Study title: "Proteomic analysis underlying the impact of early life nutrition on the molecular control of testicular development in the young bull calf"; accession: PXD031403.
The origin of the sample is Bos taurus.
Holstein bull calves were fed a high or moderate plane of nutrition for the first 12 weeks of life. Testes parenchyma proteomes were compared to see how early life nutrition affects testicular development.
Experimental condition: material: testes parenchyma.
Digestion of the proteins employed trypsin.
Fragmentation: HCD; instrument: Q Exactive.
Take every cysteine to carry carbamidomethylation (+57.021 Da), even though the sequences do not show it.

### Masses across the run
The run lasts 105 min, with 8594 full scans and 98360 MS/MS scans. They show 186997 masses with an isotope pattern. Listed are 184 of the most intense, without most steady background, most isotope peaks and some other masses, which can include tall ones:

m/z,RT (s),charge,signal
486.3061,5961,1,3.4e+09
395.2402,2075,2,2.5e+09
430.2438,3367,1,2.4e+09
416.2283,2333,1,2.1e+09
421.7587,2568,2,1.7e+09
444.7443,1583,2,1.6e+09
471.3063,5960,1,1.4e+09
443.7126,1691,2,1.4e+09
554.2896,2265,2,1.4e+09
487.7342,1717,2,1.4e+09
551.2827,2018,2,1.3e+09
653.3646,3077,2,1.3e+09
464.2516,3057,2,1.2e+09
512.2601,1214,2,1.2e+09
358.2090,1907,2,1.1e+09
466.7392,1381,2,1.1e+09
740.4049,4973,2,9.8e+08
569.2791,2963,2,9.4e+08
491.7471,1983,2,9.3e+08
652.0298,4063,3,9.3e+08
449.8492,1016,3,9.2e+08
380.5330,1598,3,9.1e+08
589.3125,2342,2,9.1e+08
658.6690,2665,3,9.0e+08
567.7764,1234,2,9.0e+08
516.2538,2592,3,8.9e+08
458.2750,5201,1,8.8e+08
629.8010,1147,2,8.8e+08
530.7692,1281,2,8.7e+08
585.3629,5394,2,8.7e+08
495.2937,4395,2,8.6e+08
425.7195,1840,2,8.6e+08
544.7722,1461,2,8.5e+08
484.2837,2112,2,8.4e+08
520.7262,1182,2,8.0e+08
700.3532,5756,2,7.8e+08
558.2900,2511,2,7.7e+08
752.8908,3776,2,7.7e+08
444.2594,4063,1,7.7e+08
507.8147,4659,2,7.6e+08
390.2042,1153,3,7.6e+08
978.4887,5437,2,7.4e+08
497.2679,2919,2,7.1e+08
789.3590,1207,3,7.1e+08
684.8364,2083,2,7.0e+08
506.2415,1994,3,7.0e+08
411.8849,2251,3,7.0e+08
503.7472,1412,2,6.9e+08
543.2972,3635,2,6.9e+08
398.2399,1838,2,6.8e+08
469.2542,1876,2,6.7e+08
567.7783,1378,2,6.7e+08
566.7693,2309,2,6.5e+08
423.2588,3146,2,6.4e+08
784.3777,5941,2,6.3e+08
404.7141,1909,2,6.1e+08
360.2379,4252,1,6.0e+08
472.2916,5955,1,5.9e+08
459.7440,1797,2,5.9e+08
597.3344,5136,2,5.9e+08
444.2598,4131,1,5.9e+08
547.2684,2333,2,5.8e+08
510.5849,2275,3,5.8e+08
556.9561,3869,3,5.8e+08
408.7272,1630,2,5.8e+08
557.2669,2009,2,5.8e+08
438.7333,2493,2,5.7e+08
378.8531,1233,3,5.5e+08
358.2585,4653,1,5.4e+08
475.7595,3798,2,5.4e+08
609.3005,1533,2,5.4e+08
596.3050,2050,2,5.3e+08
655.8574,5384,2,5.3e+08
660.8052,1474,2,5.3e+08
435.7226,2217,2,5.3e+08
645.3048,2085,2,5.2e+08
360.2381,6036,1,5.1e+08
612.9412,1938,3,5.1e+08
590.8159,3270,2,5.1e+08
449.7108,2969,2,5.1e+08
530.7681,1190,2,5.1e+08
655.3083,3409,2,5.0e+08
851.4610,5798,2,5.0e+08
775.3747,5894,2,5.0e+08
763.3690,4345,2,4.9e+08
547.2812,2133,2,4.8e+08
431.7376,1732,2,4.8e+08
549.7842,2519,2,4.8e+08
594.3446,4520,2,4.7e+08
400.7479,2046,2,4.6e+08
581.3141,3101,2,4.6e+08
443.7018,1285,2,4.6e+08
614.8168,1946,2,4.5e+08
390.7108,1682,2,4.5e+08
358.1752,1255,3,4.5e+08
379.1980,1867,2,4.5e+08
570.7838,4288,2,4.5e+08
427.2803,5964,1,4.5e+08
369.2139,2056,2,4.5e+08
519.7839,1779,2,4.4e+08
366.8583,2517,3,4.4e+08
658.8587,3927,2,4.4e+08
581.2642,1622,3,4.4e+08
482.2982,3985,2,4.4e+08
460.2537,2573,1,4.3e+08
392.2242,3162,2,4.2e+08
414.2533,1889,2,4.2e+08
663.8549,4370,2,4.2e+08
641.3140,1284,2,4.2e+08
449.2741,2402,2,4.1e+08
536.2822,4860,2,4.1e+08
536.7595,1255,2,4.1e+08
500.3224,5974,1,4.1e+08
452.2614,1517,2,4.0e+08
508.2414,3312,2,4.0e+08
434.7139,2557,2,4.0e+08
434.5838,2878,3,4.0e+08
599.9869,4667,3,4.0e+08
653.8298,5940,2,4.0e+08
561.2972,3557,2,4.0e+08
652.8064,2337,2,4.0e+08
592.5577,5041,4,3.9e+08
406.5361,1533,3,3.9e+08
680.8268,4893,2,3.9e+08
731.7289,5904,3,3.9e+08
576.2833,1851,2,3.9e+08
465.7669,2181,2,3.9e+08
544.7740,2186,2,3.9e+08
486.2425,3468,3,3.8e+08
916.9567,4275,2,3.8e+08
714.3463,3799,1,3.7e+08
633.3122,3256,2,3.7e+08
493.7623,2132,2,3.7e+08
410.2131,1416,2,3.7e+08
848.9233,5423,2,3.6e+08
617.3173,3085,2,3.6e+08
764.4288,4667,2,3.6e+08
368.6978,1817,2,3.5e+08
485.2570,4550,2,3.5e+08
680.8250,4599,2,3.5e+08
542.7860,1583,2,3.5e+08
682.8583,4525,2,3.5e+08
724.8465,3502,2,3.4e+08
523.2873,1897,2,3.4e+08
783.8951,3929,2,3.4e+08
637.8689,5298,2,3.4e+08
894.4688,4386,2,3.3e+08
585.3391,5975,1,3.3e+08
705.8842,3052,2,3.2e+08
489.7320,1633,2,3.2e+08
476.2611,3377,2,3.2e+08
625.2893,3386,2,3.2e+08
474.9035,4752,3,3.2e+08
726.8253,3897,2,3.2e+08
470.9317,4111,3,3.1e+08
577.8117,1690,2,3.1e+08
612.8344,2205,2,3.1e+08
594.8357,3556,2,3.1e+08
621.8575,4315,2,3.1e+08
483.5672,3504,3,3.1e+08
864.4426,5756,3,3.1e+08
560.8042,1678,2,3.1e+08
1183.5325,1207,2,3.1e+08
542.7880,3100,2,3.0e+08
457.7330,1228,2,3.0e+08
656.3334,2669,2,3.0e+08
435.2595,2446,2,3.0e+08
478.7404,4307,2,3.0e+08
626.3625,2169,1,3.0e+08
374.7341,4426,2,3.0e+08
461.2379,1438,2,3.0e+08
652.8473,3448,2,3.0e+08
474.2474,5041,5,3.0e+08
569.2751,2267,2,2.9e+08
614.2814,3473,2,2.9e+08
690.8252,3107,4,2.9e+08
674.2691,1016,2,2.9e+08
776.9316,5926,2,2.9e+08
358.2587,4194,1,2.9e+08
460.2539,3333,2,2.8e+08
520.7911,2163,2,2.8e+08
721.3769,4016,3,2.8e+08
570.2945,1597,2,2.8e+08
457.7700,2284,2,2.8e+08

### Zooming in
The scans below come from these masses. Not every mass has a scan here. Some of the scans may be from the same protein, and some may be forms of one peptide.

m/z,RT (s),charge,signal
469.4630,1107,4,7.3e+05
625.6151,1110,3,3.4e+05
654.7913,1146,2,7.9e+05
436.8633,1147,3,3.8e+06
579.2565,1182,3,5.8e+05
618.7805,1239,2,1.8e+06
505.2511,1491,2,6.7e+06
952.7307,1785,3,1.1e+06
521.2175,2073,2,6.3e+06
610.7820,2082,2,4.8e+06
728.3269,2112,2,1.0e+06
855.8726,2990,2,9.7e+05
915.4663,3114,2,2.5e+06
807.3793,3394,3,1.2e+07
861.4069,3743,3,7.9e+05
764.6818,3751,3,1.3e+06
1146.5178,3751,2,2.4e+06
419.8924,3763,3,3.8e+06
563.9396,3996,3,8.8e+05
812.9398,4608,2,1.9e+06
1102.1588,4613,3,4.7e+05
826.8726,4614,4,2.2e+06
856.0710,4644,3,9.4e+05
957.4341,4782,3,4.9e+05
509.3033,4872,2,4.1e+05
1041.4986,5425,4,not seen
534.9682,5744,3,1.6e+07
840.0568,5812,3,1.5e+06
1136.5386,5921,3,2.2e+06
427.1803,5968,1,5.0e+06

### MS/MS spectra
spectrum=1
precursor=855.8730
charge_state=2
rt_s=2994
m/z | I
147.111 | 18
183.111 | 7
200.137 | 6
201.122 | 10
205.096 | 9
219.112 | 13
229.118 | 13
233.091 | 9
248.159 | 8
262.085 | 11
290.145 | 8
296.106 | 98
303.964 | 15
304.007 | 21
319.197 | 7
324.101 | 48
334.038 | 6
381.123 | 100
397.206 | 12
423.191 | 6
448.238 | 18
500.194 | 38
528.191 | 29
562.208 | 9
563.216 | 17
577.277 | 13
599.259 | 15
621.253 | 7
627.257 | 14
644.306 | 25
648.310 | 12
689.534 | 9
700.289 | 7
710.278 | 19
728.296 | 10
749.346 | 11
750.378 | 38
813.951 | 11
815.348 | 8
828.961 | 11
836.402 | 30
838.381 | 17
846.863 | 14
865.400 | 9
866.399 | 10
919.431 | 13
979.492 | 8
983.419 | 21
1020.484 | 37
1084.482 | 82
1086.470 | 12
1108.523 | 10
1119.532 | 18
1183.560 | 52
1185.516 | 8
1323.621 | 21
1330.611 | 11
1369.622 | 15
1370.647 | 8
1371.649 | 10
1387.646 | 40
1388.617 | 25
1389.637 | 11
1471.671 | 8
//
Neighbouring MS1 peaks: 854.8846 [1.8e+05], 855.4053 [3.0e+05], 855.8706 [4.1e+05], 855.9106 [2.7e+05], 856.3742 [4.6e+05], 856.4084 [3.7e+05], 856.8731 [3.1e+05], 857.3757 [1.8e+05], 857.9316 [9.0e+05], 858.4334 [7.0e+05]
Marked peaks: 381.123: b3, 296.106: a2, 1084.482: y10, 1183.560: y11, 324.101: b2, 1387.646: y13, 500.194: a4, 1020.484: y10-CH4SO, 836.402: y8, 528.191: b4, 983.419: y9, 448.238: y4, 147.111: y1, 599.259: a5, 1369.622: y13-H2O, 846.863: precursor-H2O++, 627.257: b5, 577.277: y5, 919.431: y9-CH4SO, 648.310: y6, 1330.611: y12, 728.296: b6, 201.122: VT internal, 205.096: GF internal, 248.159: y2, 183.111: VT-H2O internal, 319.197: y3
Shortlist:
1. CYGFVTM[Oxidation]STAEEATK [99%]

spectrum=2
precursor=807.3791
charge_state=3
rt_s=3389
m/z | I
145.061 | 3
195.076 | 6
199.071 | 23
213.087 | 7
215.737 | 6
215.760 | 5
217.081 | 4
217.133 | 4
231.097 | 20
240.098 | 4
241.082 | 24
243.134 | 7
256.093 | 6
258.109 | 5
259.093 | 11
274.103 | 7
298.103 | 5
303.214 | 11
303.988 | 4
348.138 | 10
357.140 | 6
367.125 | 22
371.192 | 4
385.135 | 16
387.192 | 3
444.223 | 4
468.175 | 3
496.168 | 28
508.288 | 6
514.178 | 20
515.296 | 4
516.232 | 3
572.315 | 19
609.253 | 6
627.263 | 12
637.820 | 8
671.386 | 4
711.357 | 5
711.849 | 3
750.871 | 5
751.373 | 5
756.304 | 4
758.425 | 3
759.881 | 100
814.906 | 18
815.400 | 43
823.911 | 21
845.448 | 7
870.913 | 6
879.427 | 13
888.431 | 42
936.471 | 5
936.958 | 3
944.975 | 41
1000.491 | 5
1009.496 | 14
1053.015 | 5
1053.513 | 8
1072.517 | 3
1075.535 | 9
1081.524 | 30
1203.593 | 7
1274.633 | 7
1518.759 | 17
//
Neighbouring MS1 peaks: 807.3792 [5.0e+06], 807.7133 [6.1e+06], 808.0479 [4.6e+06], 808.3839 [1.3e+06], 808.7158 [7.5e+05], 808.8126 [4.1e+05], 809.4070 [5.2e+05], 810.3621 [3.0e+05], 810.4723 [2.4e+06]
Marked peaks: 759.881: y14++, 815.400: y15-NH3++, 888.431: y16++, 944.975: y17++, 1081.524: y20++, 241.082: b2-H2O, 199.071: SE-H2O internal, 823.911: y15++, 231.097: a2, 514.178: b5-H2O, 572.315: y5, 814.906: y15-H2O++, 1518.759: y14, 385.135: b4-H2O, 1009.496: y18++, 879.427: y16-H2O++, 627.263: b6-H2O, 303.214: y2, 259.093: b2, 1075.535: y10, 637.820: y12++, 1053.513: y19++ 13C, 1274.633: y12, 845.448: y8, 213.087: PD internal, 274.103: EGS internal, 1203.593: y11, 243.134: EL internal, 256.093: EGS-H2O internal, 1053.015: y19++, 1000.491: y18-H2O++, 751.373: y14-NH3++, 711.357: y13++, 298.103: b3-H2O, 258.109: EQ internal, 936.471: y17-NH3++, 750.871: y14-H2O++, 515.296: y4, 756.304: b7-H2O, 671.386: y6, 444.223: QPFA internal, 217.081: SE internal, 371.192: LEQ internal, 240.098: EQ-H2O internal, 1072.517: y20-H2O++, 145.061: GS internal
Shortlist:
1. EEGSELEQPFAQETSSVGPDRK [99%]

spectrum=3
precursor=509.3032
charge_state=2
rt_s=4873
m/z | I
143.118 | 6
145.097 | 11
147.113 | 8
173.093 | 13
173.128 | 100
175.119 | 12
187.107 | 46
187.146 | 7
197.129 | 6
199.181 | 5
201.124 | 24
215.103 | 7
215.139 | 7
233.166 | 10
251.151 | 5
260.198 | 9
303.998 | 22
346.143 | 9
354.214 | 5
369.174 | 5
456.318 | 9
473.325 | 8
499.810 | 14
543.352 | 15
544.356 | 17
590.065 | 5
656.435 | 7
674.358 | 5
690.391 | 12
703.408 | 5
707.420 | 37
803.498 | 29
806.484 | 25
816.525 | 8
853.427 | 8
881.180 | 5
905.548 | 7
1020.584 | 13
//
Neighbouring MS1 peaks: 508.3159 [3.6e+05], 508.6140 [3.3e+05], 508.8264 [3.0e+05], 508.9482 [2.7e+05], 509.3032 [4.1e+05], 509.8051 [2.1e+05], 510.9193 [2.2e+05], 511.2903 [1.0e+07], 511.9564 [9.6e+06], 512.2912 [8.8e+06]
Marked peaks: 187.107: a2, 803.498: y7, 543.352: y5, 260.198: y2, 456.318: y4, 147.113: y1, 656.435: y6, 215.103: b2
Shortlist:
1. DVFLSPVLK [99%]

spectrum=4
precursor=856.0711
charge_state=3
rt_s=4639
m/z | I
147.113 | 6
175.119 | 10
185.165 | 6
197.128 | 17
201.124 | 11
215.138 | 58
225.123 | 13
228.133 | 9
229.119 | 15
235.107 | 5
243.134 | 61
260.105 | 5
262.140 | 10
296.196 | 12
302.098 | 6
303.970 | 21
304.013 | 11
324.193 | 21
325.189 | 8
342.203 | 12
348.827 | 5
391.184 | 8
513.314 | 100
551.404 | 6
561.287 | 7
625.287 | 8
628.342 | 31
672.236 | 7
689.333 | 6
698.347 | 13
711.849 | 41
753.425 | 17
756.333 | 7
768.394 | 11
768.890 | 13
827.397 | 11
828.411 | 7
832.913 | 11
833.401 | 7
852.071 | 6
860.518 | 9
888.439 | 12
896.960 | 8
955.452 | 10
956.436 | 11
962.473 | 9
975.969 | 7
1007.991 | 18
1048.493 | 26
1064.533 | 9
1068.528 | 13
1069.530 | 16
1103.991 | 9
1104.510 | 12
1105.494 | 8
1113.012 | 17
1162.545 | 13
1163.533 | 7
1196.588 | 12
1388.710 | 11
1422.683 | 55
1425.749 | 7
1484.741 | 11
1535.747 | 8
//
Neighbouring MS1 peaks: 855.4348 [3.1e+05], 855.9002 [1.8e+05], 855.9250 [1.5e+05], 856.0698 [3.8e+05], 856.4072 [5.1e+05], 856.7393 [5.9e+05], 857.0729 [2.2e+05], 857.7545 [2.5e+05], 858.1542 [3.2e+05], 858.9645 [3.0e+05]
Marked peaks: 243.134: b2, 215.138: a2, 1422.683: y12, 711.849: y12++, 1048.493: y18++, 324.193: b3-H2O, 1113.012: y19++, 1069.530: y9 13C, 229.119: VE internal, 1162.545: y20++, 698.347: y6, 768.890: y13++ 13C, 1068.528: y9, 225.123: b2-H2O, 888.439: y15-NH3++, 1104.510: y19-NH3++, 342.203: b3, 1196.588: y10, 827.397: y7, 832.913: y14++, 201.124: VE-CO internal, 768.394: y13++, 262.140: y2, 955.452: y8, 962.473: y16++, 1103.991: y19-H2O++, 625.287: b6-H2O, 391.184: y3, 1535.747: y13, 756.333: b7-H2O, 561.287: y5, 147.113: y1, 302.098: EGD internal, 260.105: MQ internal
Shortlist:
1. ELVEGDMQELPEQLQEHAVEDK [99%]

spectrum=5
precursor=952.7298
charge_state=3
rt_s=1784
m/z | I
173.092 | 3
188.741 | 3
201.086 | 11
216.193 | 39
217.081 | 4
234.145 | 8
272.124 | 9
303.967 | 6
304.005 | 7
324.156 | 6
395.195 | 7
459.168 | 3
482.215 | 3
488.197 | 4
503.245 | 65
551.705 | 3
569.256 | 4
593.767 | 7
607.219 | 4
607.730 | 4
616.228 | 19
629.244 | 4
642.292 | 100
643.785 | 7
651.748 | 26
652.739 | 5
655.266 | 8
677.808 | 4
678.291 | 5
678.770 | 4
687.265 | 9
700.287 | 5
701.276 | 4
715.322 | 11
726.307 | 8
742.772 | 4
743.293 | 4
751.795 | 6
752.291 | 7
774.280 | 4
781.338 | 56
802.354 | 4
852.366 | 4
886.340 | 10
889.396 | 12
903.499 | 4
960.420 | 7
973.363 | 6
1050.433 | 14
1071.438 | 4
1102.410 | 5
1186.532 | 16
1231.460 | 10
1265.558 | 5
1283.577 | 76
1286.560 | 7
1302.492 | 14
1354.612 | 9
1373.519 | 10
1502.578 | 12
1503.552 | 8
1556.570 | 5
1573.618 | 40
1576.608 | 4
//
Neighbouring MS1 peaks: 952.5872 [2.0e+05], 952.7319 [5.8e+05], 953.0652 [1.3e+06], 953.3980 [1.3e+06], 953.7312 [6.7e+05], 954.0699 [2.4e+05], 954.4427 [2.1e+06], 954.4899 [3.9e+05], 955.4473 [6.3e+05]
Marked peaks: 642.292: y13++, 1283.577: y13, 503.245: y5, 1573.618: b15, 651.748: b12++, 616.228: b11++, 1186.532: y12, 1302.492: b12, 1502.578: b14, 889.396: y9, 715.322: y7, 201.086: EA internal, 1373.519: b13, 1231.460: b11, 886.340: b8, 687.265: b13++, 272.124: EAA internal, 1354.612: y14, 726.307: b7, 655.266: b6, 234.145: y2, 960.420: y10, 395.195: EAPP internal, 752.291: b14++ 13C, 593.767: y12++, 324.156: PPE internal, 973.363: b9, 751.795: b14++, 1102.410: b10, 1265.558: y13-H2O, 742.772: b14-H2O++, 802.354: y8, 1071.438: b21++, 677.808: y14++, 607.219: b11-H2O++, 569.256: PPEASS internal, 217.081: SE internal, 173.092: EA-CO internal, 551.705: b10++
Shortlist:
1. ASEHTEACSEEAAEAPPEASSPDPGDSK [99%]

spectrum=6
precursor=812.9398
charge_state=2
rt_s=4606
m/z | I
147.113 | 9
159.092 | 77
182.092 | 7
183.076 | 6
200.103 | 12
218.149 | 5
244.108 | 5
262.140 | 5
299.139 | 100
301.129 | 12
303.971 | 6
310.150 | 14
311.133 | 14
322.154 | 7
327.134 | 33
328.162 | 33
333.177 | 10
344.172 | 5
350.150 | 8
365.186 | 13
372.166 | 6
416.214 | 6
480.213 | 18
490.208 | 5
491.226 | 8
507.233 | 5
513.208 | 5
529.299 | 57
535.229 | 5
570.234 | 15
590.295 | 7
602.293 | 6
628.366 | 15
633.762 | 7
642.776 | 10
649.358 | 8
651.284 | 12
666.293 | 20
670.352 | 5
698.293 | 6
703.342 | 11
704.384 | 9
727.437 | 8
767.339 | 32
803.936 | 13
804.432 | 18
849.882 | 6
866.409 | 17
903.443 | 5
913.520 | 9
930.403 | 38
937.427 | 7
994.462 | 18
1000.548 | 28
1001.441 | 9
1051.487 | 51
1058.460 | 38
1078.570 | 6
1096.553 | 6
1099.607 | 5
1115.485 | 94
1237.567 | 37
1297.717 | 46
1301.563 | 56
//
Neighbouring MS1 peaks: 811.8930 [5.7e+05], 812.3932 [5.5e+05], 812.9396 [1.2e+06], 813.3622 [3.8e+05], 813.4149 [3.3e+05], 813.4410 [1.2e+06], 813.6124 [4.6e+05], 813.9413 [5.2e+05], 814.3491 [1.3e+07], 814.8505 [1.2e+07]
Marked peaks: 159.092: immonium W, 529.299: y5, 1297.717: y12, 328.162: b3, 1000.548: y9, 804.432: precursor-NH3++, 628.366: y6, 310.150: b3-H2O, 311.133: b3-NH3, 803.936: precursor-H2O++, 200.103: b2, 333.177: y3, 147.113: y1, 704.384: y13-H2O++, 913.520: y8, 727.437: y7, 649.358: y12++, 182.092: b2-H2O, 183.076: b2-NH3, 1078.570: b10-H2O, 1099.607: y10, 262.140: y2, 670.352: PTVSWV internal
Shortlist:
1. QAQPTVSWVVPVADK [99%]

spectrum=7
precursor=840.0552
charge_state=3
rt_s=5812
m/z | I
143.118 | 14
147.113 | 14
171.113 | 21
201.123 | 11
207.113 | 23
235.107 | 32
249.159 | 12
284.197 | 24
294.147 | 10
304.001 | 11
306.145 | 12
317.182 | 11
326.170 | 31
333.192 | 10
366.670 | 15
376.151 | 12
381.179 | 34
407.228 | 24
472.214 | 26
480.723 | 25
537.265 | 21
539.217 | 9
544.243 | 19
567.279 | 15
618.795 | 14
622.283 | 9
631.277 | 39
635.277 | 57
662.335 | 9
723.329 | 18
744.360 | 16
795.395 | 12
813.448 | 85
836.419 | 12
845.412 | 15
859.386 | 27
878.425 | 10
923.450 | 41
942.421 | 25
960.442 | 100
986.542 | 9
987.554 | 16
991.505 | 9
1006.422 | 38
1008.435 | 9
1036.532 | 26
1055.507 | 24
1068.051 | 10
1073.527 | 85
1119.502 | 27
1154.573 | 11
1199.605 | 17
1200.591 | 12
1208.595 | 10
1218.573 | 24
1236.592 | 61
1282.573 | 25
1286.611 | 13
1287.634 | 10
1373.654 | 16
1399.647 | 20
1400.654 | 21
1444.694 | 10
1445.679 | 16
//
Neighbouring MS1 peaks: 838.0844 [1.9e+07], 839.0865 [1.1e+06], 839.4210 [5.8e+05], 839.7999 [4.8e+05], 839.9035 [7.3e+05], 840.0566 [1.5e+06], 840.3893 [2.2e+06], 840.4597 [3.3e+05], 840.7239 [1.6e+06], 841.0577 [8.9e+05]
Marked peaks: 960.442: b8, 1073.527: b9, 1236.592: b10, 635.277: b5, 631.277: y5, 1006.422: y8, 381.179: y3, 326.170: PID internal, 1119.502: y9, 859.386: y7, 472.214: b4, 480.723: b8++, 942.421: b8-H2O, 1282.573: y10, 1055.507: b9-H2O, 1218.573: b10-H2O, 537.265: b9++, 1400.654: b11 13C, 1399.647: b11, 544.243: y4, 723.329: y11++, 744.360: y6, 366.670: b6++, 845.412: b7, 567.279: y5-CH4SO, 618.795: b10++, 147.113: y1, 376.151: DYP internal, 201.123: LS internal, 317.182: y3-CH4SO, 1208.595: a10, 294.147: y2, 539.217: YLM[Oxidation]D internal
Shortlist:
1. RAEDYPIDLYYLM[Oxidation]DLSYSM[Oxidation]K [99%]
Likely also present: YAASSYLSLTSSDWK [z=2] - 235.107: b2, 306.145: b3, 333.192: y2, 622.283: y5, 836.419: y7, 923.450: y8, 1036.532: y9, 1373.654: y12, 1444.694: y13

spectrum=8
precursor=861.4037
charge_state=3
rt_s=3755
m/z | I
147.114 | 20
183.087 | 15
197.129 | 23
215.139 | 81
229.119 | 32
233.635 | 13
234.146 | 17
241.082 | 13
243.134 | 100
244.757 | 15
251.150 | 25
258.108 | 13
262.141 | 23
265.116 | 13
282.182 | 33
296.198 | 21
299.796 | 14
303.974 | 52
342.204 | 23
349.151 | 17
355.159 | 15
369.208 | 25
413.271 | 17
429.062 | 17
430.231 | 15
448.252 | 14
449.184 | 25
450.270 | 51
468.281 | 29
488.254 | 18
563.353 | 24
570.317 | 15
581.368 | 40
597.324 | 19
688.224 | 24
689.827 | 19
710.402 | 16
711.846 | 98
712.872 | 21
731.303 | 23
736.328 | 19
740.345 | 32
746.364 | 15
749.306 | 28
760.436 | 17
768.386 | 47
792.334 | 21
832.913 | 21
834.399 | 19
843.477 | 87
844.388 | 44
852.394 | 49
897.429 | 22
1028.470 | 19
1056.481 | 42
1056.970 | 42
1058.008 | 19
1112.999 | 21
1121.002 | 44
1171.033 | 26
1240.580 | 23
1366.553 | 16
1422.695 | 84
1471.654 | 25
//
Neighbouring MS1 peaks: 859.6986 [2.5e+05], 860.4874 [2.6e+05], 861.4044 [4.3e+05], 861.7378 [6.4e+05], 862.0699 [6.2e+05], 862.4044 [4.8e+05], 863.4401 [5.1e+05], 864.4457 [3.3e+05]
Compared with scan 4, this peptide measures about 16.00 Da heavier. Recurring here: that scan's b2, b3, y1, y2, y12, y12++, y13++ and y14++. Shifted by that mass, divided by the ion's charge: that scan's y18++ to 1056.481, y19++ to 1121.002.
Marked peaks: 243.134: b2, 711.846: y12++, 1422.695: y12, 215.139: a2, 768.386: y13++, 1121.002: y19++, 1056.481: y18++, 262.141: y2, 342.204: b3, 832.913: y14++, 147.114: y1
Shortlist:
1. ELVEGDM[Oxidation]QELPEQLQEHAVEDK [90%]

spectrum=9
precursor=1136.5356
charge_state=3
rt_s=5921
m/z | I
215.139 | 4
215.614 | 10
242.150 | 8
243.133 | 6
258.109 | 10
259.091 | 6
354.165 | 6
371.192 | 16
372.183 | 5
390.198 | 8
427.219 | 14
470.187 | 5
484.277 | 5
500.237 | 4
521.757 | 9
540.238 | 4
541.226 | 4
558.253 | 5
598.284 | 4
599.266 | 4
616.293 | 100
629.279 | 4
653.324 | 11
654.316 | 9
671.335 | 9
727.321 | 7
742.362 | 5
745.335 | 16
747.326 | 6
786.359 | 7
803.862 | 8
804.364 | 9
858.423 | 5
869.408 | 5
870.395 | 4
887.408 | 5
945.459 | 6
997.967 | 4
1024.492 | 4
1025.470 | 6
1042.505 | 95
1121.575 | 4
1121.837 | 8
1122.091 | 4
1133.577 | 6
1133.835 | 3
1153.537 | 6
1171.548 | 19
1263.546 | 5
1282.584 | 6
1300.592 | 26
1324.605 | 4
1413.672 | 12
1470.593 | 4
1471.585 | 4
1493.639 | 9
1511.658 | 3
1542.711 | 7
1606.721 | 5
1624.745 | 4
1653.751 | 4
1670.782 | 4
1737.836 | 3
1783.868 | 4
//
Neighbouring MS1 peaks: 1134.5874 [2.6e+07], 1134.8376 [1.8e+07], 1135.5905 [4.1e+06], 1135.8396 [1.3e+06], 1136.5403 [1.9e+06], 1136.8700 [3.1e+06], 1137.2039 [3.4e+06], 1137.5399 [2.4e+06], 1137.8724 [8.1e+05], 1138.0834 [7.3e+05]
Marked peaks: 616.293: y5, 1042.505: y9, 1300.592: y11, 1171.548: y10, 371.192: LQE internal, 745.335: y6, 427.219: EPSL internal, 1413.672: y12, 653.324: b6-H2O, 258.109: QE internal, 671.335: b6, 654.316: b6-NH3, 521.757: y9++, 1493.639: b14-H2O, 242.150: LQ internal, 390.198: y3, 786.359: b7, 727.321: y6-H2O, 1542.711: y13, 1153.537: y10-H2O, 243.133: EI internal, 945.459: y8, 1282.584: y11-H2O, 259.091: EE internal, 1025.470: y9-NH3, 372.183: y3-H2O, 1606.721: b15-H2O, 470.187: EPEN internal, 1263.546: b12, 887.408: b8, 858.423: y7, 869.408: b8-H2O, 558.253: b5, 484.277: ILQE internal, 215.139: TI internal, 1024.492: y9-H2O, 599.266: y5-NH3, 500.237: QEIE internal, 1624.745: b15, 870.395: b8-NH3, 1653.751: y14-NH3, 541.226: b5-NH3, 540.238: b5-H2O, 598.284: y5-H2O, 1670.782: y14, 1783.868: y15, 1737.836: b16, 1511.658: b14
Shortlist:
1. ESINNLDTSSSDFTILQEIEEPSLEPENEK [99%]

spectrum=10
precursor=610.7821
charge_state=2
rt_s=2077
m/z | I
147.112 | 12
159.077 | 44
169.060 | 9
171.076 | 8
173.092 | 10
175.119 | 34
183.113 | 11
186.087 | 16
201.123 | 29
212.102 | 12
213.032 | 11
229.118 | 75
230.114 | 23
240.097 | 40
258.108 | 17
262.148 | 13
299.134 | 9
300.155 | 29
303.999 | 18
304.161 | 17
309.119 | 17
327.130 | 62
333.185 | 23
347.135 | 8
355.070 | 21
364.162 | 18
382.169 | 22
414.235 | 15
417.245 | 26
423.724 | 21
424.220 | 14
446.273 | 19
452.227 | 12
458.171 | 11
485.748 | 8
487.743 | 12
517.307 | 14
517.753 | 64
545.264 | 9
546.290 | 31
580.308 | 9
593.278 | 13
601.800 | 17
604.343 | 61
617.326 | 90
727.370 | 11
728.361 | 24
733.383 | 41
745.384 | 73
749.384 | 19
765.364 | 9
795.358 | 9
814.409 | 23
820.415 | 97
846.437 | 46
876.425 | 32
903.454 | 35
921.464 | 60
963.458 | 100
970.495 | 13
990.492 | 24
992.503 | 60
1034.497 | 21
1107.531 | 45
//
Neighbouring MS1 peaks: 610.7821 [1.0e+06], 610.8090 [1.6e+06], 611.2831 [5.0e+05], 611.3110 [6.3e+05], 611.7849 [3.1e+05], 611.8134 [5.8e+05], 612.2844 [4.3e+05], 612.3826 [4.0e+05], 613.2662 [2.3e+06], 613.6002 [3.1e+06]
Marked peaks: 963.458: y8, 617.326: y5, 745.384: y6, 327.130: b3-H2O, 240.097: b2-H2O, 175.119: y1, 876.425: y7, 546.290: y4, 417.245: y3, 728.361: y6-NH3, 230.114: a2, 258.108: b2, 304.161: y2, 727.370: y6-H2O, 458.171: b4-H2O
Shortlist:
1. EQSMQAELER [99%]
Likely also present: IDATSESALASR [z=2] - 229.118: b2, 300.155: b3, 333.185: y3, 446.273: y4, 517.307: y5, 604.343: y6, 733.383: y7, 820.415: y8, 921.464: y9, 992.503: y10, 1107.531: y11

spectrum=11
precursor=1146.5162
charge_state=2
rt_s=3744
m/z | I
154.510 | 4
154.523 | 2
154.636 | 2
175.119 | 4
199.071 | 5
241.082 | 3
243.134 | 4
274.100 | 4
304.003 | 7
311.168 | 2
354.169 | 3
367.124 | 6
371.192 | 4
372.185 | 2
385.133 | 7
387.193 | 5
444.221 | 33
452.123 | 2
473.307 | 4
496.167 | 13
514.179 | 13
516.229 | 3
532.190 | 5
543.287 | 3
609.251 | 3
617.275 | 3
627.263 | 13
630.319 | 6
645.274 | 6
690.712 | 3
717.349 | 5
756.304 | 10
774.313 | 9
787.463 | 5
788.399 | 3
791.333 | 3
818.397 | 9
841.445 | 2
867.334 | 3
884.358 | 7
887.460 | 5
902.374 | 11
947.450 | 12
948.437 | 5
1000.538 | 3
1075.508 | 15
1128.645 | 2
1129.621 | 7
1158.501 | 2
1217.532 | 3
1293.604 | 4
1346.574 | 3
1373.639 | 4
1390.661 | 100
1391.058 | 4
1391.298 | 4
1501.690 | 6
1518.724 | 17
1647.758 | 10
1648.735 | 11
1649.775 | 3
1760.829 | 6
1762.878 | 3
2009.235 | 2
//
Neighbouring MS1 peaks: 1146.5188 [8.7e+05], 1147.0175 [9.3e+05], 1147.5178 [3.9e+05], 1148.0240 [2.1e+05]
Relative to scan 2, this peptide measures about 128.10 Da lighter. Shifted by that mass: that scan's y2 to 175.119 (y1 here), y4 to 387.193 (y3 here), y5 to 444.221 (y4 here), y6 to 543.287 (y5 here), y8 to 717.349 (y7 here).
Marked peaks: 1390.661: y13, 444.221: y4, 1518.724: y14, 1075.508: y10, 627.263: b6-H2O, 514.179: b5-H2O, 947.450: y9, 902.374: b8, 1647.758: y15, 756.304: b7-H2O, 818.397: y8, 774.313: b7, 385.133: b4-H2O, 884.358: b8-H2O, 1501.690: y14-NH3, 630.319: y6, 1760.829: y16, 645.274: b6, 387.193: y3, 717.349: y7, 532.190: b5, 1293.604: y12, 175.119: y1, 371.192: LEQ internal, 1373.639: y13-NH3, 243.134: EL internal, 1217.532: b11, 617.275: a6, 241.082: b2-H2O, 543.287: y5
Shortlist:
1. EEGSELEQPFAQETSSVGPDR [99%]

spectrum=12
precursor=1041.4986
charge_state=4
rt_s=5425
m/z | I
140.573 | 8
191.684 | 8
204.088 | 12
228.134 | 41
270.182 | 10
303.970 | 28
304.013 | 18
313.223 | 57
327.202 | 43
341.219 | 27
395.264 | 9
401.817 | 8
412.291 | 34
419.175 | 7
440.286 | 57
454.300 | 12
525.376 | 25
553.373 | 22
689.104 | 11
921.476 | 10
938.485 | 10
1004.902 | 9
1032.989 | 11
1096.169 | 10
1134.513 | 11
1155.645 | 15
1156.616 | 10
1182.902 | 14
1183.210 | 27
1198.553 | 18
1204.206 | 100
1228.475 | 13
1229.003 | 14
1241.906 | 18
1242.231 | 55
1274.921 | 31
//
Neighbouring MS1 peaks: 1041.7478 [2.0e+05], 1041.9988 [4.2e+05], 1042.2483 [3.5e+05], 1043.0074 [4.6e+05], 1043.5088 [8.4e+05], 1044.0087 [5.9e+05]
Marked peaks: 1204.206: y30+++, 440.286: b5, 313.223: a4, 1242.231: y31+++ 13C, 327.202: GGIV internal, 228.134: b3, 412.291: a5, 1274.921: y32+++, 341.219: b4, 525.376: a6, 553.373: b6, 1241.906: y31+++, 1155.645: y10, 270.182: GIV internal
Shortlist:
1. LGGIVLPNDGQCHLENDVYTM[Oxidation]SHYYDYPSIAHLVQK [60%]
2. something unlisted [40%]

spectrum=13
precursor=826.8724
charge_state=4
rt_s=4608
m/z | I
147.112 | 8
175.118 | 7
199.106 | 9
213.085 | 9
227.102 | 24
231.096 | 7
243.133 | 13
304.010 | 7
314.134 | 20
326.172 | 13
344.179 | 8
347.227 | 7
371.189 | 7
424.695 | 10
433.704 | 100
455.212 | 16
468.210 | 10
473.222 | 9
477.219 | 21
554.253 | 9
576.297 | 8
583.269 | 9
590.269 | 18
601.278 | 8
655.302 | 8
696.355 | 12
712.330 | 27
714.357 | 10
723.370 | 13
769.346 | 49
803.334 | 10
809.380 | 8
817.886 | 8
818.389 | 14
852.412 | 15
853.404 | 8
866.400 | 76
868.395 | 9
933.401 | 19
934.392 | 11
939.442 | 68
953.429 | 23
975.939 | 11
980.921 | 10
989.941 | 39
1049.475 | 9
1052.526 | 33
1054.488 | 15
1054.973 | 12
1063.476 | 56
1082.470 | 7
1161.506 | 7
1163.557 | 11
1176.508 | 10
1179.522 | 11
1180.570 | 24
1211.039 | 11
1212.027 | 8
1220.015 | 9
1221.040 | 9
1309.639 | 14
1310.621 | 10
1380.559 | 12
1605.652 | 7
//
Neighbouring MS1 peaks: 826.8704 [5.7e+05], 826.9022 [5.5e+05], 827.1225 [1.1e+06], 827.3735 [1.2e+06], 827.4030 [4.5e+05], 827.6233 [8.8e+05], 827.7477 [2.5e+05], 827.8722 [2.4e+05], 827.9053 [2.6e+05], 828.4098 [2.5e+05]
Marked peaks: 433.704: y8++, 866.400: y8, 1063.476: b17++, 769.346: y7, 989.941: b16++, 712.330: y6, 227.102: PE internal, 953.429: y9, 477.219: y9++, 314.134: PES internal, 933.401: b15++, 590.269: y11++, 1054.973: b17-NH3++, 1380.559: b11, 1179.522: y11, 1211.039: b20-H2O++, 803.334: b13++, 424.695: y8-H2O++, 468.210: y9-H2O++, 1176.508: b19++, 980.921: b16-H2O++, 1220.015: b20++, 199.106: PE-CO internal, 554.253: y4, 655.302: y5, 1161.506: y11-H2O, 175.118: y1, 1082.470: y10, 1605.652: b13
Shortlist:
1. EAEEEFWHGQHPQPYIFPESPGGTSYER [90%]
Likely also present: ETLEQLSEFNDSLK [z=2] - 147.112: y1, 231.096: b2, 344.179: b3, 347.227: y3, 473.222: b4, 576.297: y5, 601.278: b5, 852.412: y7, 939.442: y8, 1052.526: y9

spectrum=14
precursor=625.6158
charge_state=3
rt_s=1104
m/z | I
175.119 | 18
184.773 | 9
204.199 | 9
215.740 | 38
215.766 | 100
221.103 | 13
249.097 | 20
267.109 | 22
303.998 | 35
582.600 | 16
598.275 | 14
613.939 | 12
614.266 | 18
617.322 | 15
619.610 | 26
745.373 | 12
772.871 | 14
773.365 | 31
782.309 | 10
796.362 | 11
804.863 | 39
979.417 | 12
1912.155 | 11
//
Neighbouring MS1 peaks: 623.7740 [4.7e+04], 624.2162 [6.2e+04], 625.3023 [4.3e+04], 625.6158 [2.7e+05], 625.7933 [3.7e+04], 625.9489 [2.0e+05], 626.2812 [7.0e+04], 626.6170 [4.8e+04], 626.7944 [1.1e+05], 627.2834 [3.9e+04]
Compared with scan 10, the neutral mass is about 654.28 Da heavier. Recurring here: scan 10's y1, y5 and y6.
Marked peaks: 804.863: y13++, 619.610: precursor-H2O+++, 267.109: b2, 249.097: b2-H2O, 175.119: y1, 582.600: y14+++, 617.322: y5, 745.373: y6, 796.362: y13-NH3++
Shortlist:
1. EHSEREQSM[Oxidation]QAELER [90%]

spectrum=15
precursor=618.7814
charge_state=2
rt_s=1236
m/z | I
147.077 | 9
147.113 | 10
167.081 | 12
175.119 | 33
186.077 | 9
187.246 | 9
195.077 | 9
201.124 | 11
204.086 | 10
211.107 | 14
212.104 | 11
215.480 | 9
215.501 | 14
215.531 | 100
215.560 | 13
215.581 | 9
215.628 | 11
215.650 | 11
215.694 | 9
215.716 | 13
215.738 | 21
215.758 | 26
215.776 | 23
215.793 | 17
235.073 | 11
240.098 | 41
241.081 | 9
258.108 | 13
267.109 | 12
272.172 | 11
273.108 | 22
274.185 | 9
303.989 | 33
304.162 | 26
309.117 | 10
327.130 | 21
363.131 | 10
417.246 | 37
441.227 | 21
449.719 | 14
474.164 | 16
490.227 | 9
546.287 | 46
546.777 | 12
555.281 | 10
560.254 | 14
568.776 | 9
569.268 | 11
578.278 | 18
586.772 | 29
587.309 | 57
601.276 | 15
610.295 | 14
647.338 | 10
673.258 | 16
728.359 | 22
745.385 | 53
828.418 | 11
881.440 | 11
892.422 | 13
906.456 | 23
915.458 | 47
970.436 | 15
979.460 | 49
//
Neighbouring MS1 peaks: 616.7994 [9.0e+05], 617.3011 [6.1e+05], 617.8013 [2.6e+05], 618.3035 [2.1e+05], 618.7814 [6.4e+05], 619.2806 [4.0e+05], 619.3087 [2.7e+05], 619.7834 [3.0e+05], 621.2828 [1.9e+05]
Compared with scan 10, the neutral mass is about 16.00 Da heavier. The peaks in common include that scan's b2, y1, y2, y3, y4 and y6. Shifted by that mass: that scan's y7 to 892.422, y8 to 979.460.
Marked peaks: 745.385: y6, 979.460: y8, 915.458: y8-CH4SO, 546.287: y4, 240.098: b2-H2O, 417.246: y3, 175.119: y1, 304.162: y2, 728.359: y6-NH3, 327.130: b3-H2O, 474.164: b4-H2O, 673.258: b6-H2O, 892.422: y7, 258.108: b2, 828.418: y7-CH4SO, 363.131: QSM[Oxidation] internal, 490.227: y8++, 241.081: b2-NH3
Shortlist:
1. EQSM[Oxidation]QAELER [99%]

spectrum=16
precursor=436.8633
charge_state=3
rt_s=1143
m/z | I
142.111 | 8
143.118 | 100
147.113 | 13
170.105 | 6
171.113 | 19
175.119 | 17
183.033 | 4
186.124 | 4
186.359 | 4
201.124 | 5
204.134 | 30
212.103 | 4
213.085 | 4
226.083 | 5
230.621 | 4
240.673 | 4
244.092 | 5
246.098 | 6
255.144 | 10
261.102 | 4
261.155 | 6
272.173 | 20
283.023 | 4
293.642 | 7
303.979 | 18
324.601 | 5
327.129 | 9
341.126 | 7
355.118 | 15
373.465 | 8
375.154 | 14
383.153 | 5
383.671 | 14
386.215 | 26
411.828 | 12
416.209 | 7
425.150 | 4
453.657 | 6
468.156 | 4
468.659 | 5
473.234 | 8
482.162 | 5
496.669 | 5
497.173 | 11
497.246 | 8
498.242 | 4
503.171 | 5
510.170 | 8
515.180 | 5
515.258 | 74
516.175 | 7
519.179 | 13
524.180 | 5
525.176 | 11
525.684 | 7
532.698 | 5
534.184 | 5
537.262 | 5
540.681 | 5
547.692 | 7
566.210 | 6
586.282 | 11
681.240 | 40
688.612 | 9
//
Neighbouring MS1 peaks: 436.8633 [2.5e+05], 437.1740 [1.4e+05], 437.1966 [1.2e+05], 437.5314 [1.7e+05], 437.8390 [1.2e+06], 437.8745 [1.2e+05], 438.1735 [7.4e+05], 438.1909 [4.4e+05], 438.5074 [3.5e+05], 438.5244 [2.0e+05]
Marked peaks: 515.258: y4, 681.240: b6, 386.215: y3, 272.173: y2, 175.119: y1, 355.118: b3, 255.144: y2-NH3, 327.129: PND internal, 497.246: y4-H2O, 341.126: b6++, 566.210: b5, 537.262: y9-H2O++
Shortlist:
1. GCHPNDIENPR [99%]

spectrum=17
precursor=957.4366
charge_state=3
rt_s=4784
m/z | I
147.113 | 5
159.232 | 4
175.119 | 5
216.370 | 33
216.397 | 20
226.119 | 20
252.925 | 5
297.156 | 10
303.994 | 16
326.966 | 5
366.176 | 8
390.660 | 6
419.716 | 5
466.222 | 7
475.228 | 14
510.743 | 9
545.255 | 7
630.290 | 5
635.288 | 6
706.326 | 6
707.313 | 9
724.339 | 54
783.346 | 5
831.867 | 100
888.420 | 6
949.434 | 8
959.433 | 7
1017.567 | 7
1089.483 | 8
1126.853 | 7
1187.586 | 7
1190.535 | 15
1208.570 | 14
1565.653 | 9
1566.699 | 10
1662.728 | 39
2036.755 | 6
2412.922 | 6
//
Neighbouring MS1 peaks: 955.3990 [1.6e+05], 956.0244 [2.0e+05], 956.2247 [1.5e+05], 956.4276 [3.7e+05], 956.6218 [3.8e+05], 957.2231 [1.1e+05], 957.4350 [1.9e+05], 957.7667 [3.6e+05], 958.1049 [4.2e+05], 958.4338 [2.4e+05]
Marked peaks: 831.867: y13++, 724.339: b8, 1662.728: y13, 226.119: PQ internal, 1190.535: y9, 475.228: b10++, 1208.570: b13, 297.156: APQ internal, 707.313: b8-NH3, 1565.653: y12, 510.743: b11++, 1089.483: y8, 949.434: b10, 545.255: y8++, 466.222: b10-H2O++, 706.326: b8-H2O, 635.288: b7-H2O, 783.346: y12++, 630.290: y4, 175.119: y1
Shortlist:
1. QSHAASAAPQASTPPDYTMAWAEYYR [90%]

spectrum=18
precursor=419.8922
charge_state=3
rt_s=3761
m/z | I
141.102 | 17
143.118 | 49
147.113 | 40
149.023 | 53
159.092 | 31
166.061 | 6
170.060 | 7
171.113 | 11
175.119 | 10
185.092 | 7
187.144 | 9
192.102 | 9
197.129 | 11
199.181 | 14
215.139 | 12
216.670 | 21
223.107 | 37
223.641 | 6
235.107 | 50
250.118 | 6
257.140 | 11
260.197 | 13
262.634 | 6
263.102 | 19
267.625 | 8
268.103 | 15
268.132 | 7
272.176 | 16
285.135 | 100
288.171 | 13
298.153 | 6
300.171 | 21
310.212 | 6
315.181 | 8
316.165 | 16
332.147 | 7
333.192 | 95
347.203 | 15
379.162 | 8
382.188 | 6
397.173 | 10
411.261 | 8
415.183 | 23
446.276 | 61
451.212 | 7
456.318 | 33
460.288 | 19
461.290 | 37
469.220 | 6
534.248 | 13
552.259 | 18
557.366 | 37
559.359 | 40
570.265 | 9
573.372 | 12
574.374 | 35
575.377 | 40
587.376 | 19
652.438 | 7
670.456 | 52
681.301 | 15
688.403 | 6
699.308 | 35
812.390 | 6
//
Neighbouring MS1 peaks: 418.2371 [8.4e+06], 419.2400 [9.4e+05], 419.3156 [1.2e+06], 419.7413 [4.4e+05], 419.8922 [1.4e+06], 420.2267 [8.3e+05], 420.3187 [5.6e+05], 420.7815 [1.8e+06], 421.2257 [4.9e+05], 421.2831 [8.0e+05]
Marked peaks: 285.135: b2, 333.192: y2, 446.276: y3, 559.359: y4, 147.113: y1, 699.308: b6, 159.092: immonium W, 415.183: PSTE internal, 552.259: b5-H2O, 316.165: y2-NH3, 681.301: b6-H2O, 257.140: a2, 570.265: b5, 315.181: y2-H2O, 451.212: b4-H2O, 688.403: y5, 223.641: y3++, 382.188: b3, 469.220: b4, 812.390: b7
Shortlist:
1. FHPSTEIIWK [99%]

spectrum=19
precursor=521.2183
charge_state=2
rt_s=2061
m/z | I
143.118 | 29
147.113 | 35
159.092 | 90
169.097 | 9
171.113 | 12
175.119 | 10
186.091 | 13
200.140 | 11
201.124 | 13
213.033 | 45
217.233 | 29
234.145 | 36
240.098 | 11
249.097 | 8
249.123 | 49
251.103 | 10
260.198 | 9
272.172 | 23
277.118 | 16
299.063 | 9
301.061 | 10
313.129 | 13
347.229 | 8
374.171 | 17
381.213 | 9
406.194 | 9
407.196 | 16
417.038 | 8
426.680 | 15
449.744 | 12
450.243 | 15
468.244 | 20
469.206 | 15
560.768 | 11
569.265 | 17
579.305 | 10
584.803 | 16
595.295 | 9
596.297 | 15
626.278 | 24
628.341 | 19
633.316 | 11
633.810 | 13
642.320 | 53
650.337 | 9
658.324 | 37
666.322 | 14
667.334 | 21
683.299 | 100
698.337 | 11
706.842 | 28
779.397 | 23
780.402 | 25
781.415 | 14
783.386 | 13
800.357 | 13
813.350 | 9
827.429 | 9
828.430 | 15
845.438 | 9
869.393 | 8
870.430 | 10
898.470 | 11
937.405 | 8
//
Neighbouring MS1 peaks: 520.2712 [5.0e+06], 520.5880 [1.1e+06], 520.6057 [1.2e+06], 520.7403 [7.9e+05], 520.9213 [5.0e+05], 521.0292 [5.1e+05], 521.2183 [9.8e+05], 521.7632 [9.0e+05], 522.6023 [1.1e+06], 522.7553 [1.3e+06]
Marked peaks: 683.299: y7, 159.092: immonium W, 147.113: y1, 626.278: y6, 426.680: y8-NH3++, 406.194: y4
Shortlist:
1. DGWGGYGSDK [99%]

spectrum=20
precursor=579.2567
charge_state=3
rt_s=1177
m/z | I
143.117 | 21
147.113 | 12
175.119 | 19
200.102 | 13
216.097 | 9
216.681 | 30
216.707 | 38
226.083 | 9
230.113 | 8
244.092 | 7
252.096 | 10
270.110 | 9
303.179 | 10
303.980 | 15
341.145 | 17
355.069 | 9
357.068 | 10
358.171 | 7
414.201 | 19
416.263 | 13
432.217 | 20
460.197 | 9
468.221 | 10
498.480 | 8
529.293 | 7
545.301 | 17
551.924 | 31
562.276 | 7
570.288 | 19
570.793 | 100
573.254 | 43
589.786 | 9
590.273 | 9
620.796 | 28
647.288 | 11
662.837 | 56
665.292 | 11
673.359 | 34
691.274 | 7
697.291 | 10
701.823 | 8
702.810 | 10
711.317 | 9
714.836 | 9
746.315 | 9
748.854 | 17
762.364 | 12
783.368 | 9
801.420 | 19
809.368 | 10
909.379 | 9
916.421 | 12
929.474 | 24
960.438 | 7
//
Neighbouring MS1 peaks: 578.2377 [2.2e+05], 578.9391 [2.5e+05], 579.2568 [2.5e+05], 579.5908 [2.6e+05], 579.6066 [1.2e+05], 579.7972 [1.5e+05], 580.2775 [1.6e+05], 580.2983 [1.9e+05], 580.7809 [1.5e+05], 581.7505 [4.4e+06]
Marked peaks: 573.254: precursor-H2O+++, 414.201: b7++, 147.113: y1, 647.288: y10++, 665.292: y5, 702.810: y11-NH3++, 697.291: b6-NH3, 216.097: a2, 226.083: b2-H2O, 711.317: y11++, 244.092: b2
Shortlist:
1. QDAQDRLDEM[Oxidation]DQQK [99%]
Likely also present: QTGAQQELQR [z=2] - 175.119: y1, 230.113: b2, 303.179: y2, 358.171: b4, 416.263: y3, 545.301: y4, 673.359: y5, 801.420: y6, 929.474: y8

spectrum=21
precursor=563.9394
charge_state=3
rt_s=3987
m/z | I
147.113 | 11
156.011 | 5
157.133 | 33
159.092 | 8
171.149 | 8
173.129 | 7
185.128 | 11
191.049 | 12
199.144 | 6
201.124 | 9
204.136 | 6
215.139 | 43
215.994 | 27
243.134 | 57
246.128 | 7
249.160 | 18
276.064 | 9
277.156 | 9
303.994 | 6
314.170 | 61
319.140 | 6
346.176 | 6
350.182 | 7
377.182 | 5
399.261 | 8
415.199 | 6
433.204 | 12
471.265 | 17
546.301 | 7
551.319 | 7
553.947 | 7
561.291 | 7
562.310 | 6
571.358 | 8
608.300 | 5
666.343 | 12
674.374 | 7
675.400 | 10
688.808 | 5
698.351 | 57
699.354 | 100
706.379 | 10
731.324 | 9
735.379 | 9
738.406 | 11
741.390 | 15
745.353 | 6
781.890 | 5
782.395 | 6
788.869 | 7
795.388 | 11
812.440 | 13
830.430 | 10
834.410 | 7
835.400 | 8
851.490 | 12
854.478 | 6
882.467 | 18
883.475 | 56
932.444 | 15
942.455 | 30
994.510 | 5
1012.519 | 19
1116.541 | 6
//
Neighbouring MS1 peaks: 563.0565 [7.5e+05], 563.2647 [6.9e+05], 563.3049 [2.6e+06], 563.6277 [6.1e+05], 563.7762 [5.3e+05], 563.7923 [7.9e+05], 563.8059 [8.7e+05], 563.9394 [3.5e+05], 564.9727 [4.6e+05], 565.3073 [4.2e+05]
Marked peaks: 932.444: y8, 147.113: y1, 201.124: b2, 835.400: y7, 173.129: a2, 788.869: y13++, 745.353: y12++, 688.808: y11++
Shortlist:
1. LSLCFHPPGYNEQK [90%]

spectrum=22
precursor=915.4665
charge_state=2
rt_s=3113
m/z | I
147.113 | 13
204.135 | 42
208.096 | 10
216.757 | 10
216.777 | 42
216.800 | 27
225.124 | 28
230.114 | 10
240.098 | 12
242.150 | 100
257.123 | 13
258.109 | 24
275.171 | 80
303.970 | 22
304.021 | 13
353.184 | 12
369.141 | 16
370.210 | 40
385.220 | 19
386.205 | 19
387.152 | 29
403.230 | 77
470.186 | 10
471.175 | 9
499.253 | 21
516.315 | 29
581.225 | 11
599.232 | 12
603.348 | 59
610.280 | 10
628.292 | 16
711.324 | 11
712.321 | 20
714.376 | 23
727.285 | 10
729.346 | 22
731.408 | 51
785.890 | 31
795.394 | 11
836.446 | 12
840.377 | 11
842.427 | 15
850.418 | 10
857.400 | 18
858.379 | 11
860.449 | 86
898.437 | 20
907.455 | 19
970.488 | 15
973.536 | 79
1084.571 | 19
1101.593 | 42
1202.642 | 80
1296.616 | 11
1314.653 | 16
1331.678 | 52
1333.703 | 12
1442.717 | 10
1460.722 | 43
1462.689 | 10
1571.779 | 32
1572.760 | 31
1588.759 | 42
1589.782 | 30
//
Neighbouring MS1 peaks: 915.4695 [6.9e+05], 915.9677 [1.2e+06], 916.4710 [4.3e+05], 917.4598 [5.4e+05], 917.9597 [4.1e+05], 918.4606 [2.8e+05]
Marked peaks: 242.150: b2, 860.449: y8, 1202.642: y11, 275.171: y3, 973.536: y9, 403.230: y4, 603.348: y6, 1331.678: y12, 731.408: y7, 1460.722: y13, 1101.593: y10, 204.135: y2, 370.210: b3, 785.890: y14-H2O++, 516.315: y5, 387.152: QEE internal, 225.124: b2-NH3, 258.109: QE internal, 714.376: y7-NH3, 729.346: b6, 499.253: b4, 712.321: b6-NH3, 386.205: y4-NH3, 385.220: y4-H2O, 1084.571: y10-NH3, 857.400: b7, 628.292: b5, 369.141: QEE-H2O internal, 1314.653: y12-NH3, 970.488: b8, 257.123: QQ internal, 147.113: y1, 240.098: QE-H2O internal, 353.184: b3-NH3, 1296.616: b11-H2O, 711.324: b6-H2O, 840.377: b7-NH3, 610.280: b5-H2O, 1442.717: y13-H2O, 850.418: y15-NH3++, 230.114: TQ internal
Shortlist:
1. LQQEETQLEQSIQAGK [99%]

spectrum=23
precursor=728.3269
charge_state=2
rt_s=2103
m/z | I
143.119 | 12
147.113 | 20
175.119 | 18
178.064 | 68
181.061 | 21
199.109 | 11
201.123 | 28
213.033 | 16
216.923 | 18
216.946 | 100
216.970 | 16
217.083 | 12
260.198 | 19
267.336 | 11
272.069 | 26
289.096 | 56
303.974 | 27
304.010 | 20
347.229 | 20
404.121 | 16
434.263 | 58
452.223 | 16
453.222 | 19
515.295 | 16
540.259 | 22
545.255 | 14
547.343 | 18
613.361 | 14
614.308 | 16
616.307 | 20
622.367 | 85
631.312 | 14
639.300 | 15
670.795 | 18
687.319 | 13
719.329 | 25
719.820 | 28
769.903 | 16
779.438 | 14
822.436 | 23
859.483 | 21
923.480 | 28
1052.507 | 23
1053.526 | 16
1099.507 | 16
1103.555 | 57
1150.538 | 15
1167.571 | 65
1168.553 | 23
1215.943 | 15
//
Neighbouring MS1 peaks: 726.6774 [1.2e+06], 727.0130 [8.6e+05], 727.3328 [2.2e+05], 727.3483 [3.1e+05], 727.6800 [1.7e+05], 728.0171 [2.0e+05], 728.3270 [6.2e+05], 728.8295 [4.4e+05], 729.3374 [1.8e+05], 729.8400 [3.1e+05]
Marked peaks: 1167.571: y10, 434.263: y4, 1103.555: y10-CH4SO, 289.096: b2, 719.820: precursor-NH3++, 923.480: y8, 272.069: b2-NH3, 719.329: precursor-H2O++, 822.436: y7, 859.483: y8-CH4SO, 147.113: y1, 347.229: y3, 260.198: y2, 547.343: y5, 404.121: b3, 1150.538: y10-NH3, 639.300: y11-H2O++
Shortlist:
1. CQDETQM[Oxidation]ISSLK [99%]

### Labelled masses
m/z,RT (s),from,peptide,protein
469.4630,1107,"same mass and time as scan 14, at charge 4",EHSEREQSM[Oxidation]QAELER,SAFB
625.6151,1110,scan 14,EHSEREQSM[Oxidation]QAELER,SAFB
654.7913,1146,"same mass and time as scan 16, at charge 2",GCHPNDIENPR,ITGB1
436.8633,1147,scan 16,GCHPNDIENPR,ITGB1
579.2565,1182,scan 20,QDAQDRLDEM[Oxidation]DQQK,EPS15L1
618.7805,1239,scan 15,EQSM[Oxidation]QAELER,SAFB
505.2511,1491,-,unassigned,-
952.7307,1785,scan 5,ASEHTEACSEEAAEAPPEASSPDPGDSK,SAFB
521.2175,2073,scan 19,DGWGGYGSDK,SAFB
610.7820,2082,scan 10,EQSMQAELER,SAFB
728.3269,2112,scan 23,CQDETQM[Oxidation]ISSLK,EPS15L1
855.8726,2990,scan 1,CYGFVTM[Oxidation]STAEEATK,SAFB
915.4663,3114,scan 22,LQQEETQLEQSIQAGK,EPS15L1
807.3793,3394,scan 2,EEGSELEQPFAQETSSVGPDRK,SAFB
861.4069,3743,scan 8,ELVEGDM[Oxidation]QELPEQLQEHAVEDK,a variant or close relative of SAFB
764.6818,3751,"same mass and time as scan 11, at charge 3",EEGSELEQPFAQETSSVGPDR,SAFB
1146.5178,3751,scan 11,EEGSELEQPFAQETSSVGPDR,SAFB
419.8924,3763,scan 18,FHPSTEIIWK,CD58
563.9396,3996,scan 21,LSLCFHPPGYNEQK,GNL1
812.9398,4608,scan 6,QAQPTVSWVVPVADK,EPS15L1
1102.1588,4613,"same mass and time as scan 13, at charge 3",EAEEEFWHGQHPQPYIFPESPGGTSYER,NDUFB9
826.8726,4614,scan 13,EAEEEFWHGQHPQPYIFPESPGGTSYER,NDUFB9
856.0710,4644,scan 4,ELVEGDMQELPEQLQEHAVEDK,a variant or close relative of SAFB
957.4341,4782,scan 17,QSHAASAAPQASTPPDYTMAWAEYYR,FUBP3
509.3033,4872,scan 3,DVFLSPVLK,NOC2L
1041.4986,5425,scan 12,LGGIVLPNDGQCHLENDVYTM[Oxidation]SHYYDYPSIAHLVQK (uncertain),"ITGB1, if the peptide is right"
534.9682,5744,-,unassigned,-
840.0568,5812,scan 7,RAEDYPIDLYYLM[Oxidation]DLSYSM[Oxidation]K,ITGB1
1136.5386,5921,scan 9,ESINNLDTSSSDFTILQEIEEPSLEPENEK,SAFB
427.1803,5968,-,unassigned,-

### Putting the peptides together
- Scans 1, 2, 4, 5, 8, 9, 10, 11, 14, 15 and 19: 9 peptides of Scaffold attachment factor B (SAFB, A0AAF6DM79) or of its close relatives.
- Scans 6, 20, 22 and 23: 4 peptides of Epidermal growth factor receptor substrate 15-like 1 (EPS15L1, A0A3Q1MMI6). These scans cover residues 344-358, 525-538, 552-563 and 590-605 of its 992 residues.
- Scans 7 and 16: 2 peptides of Integrin beta-1 (ITGB1, P53712). These scans cover residues 74-84 and 137-156 of its 798 residues. Scan 12 may belong here too.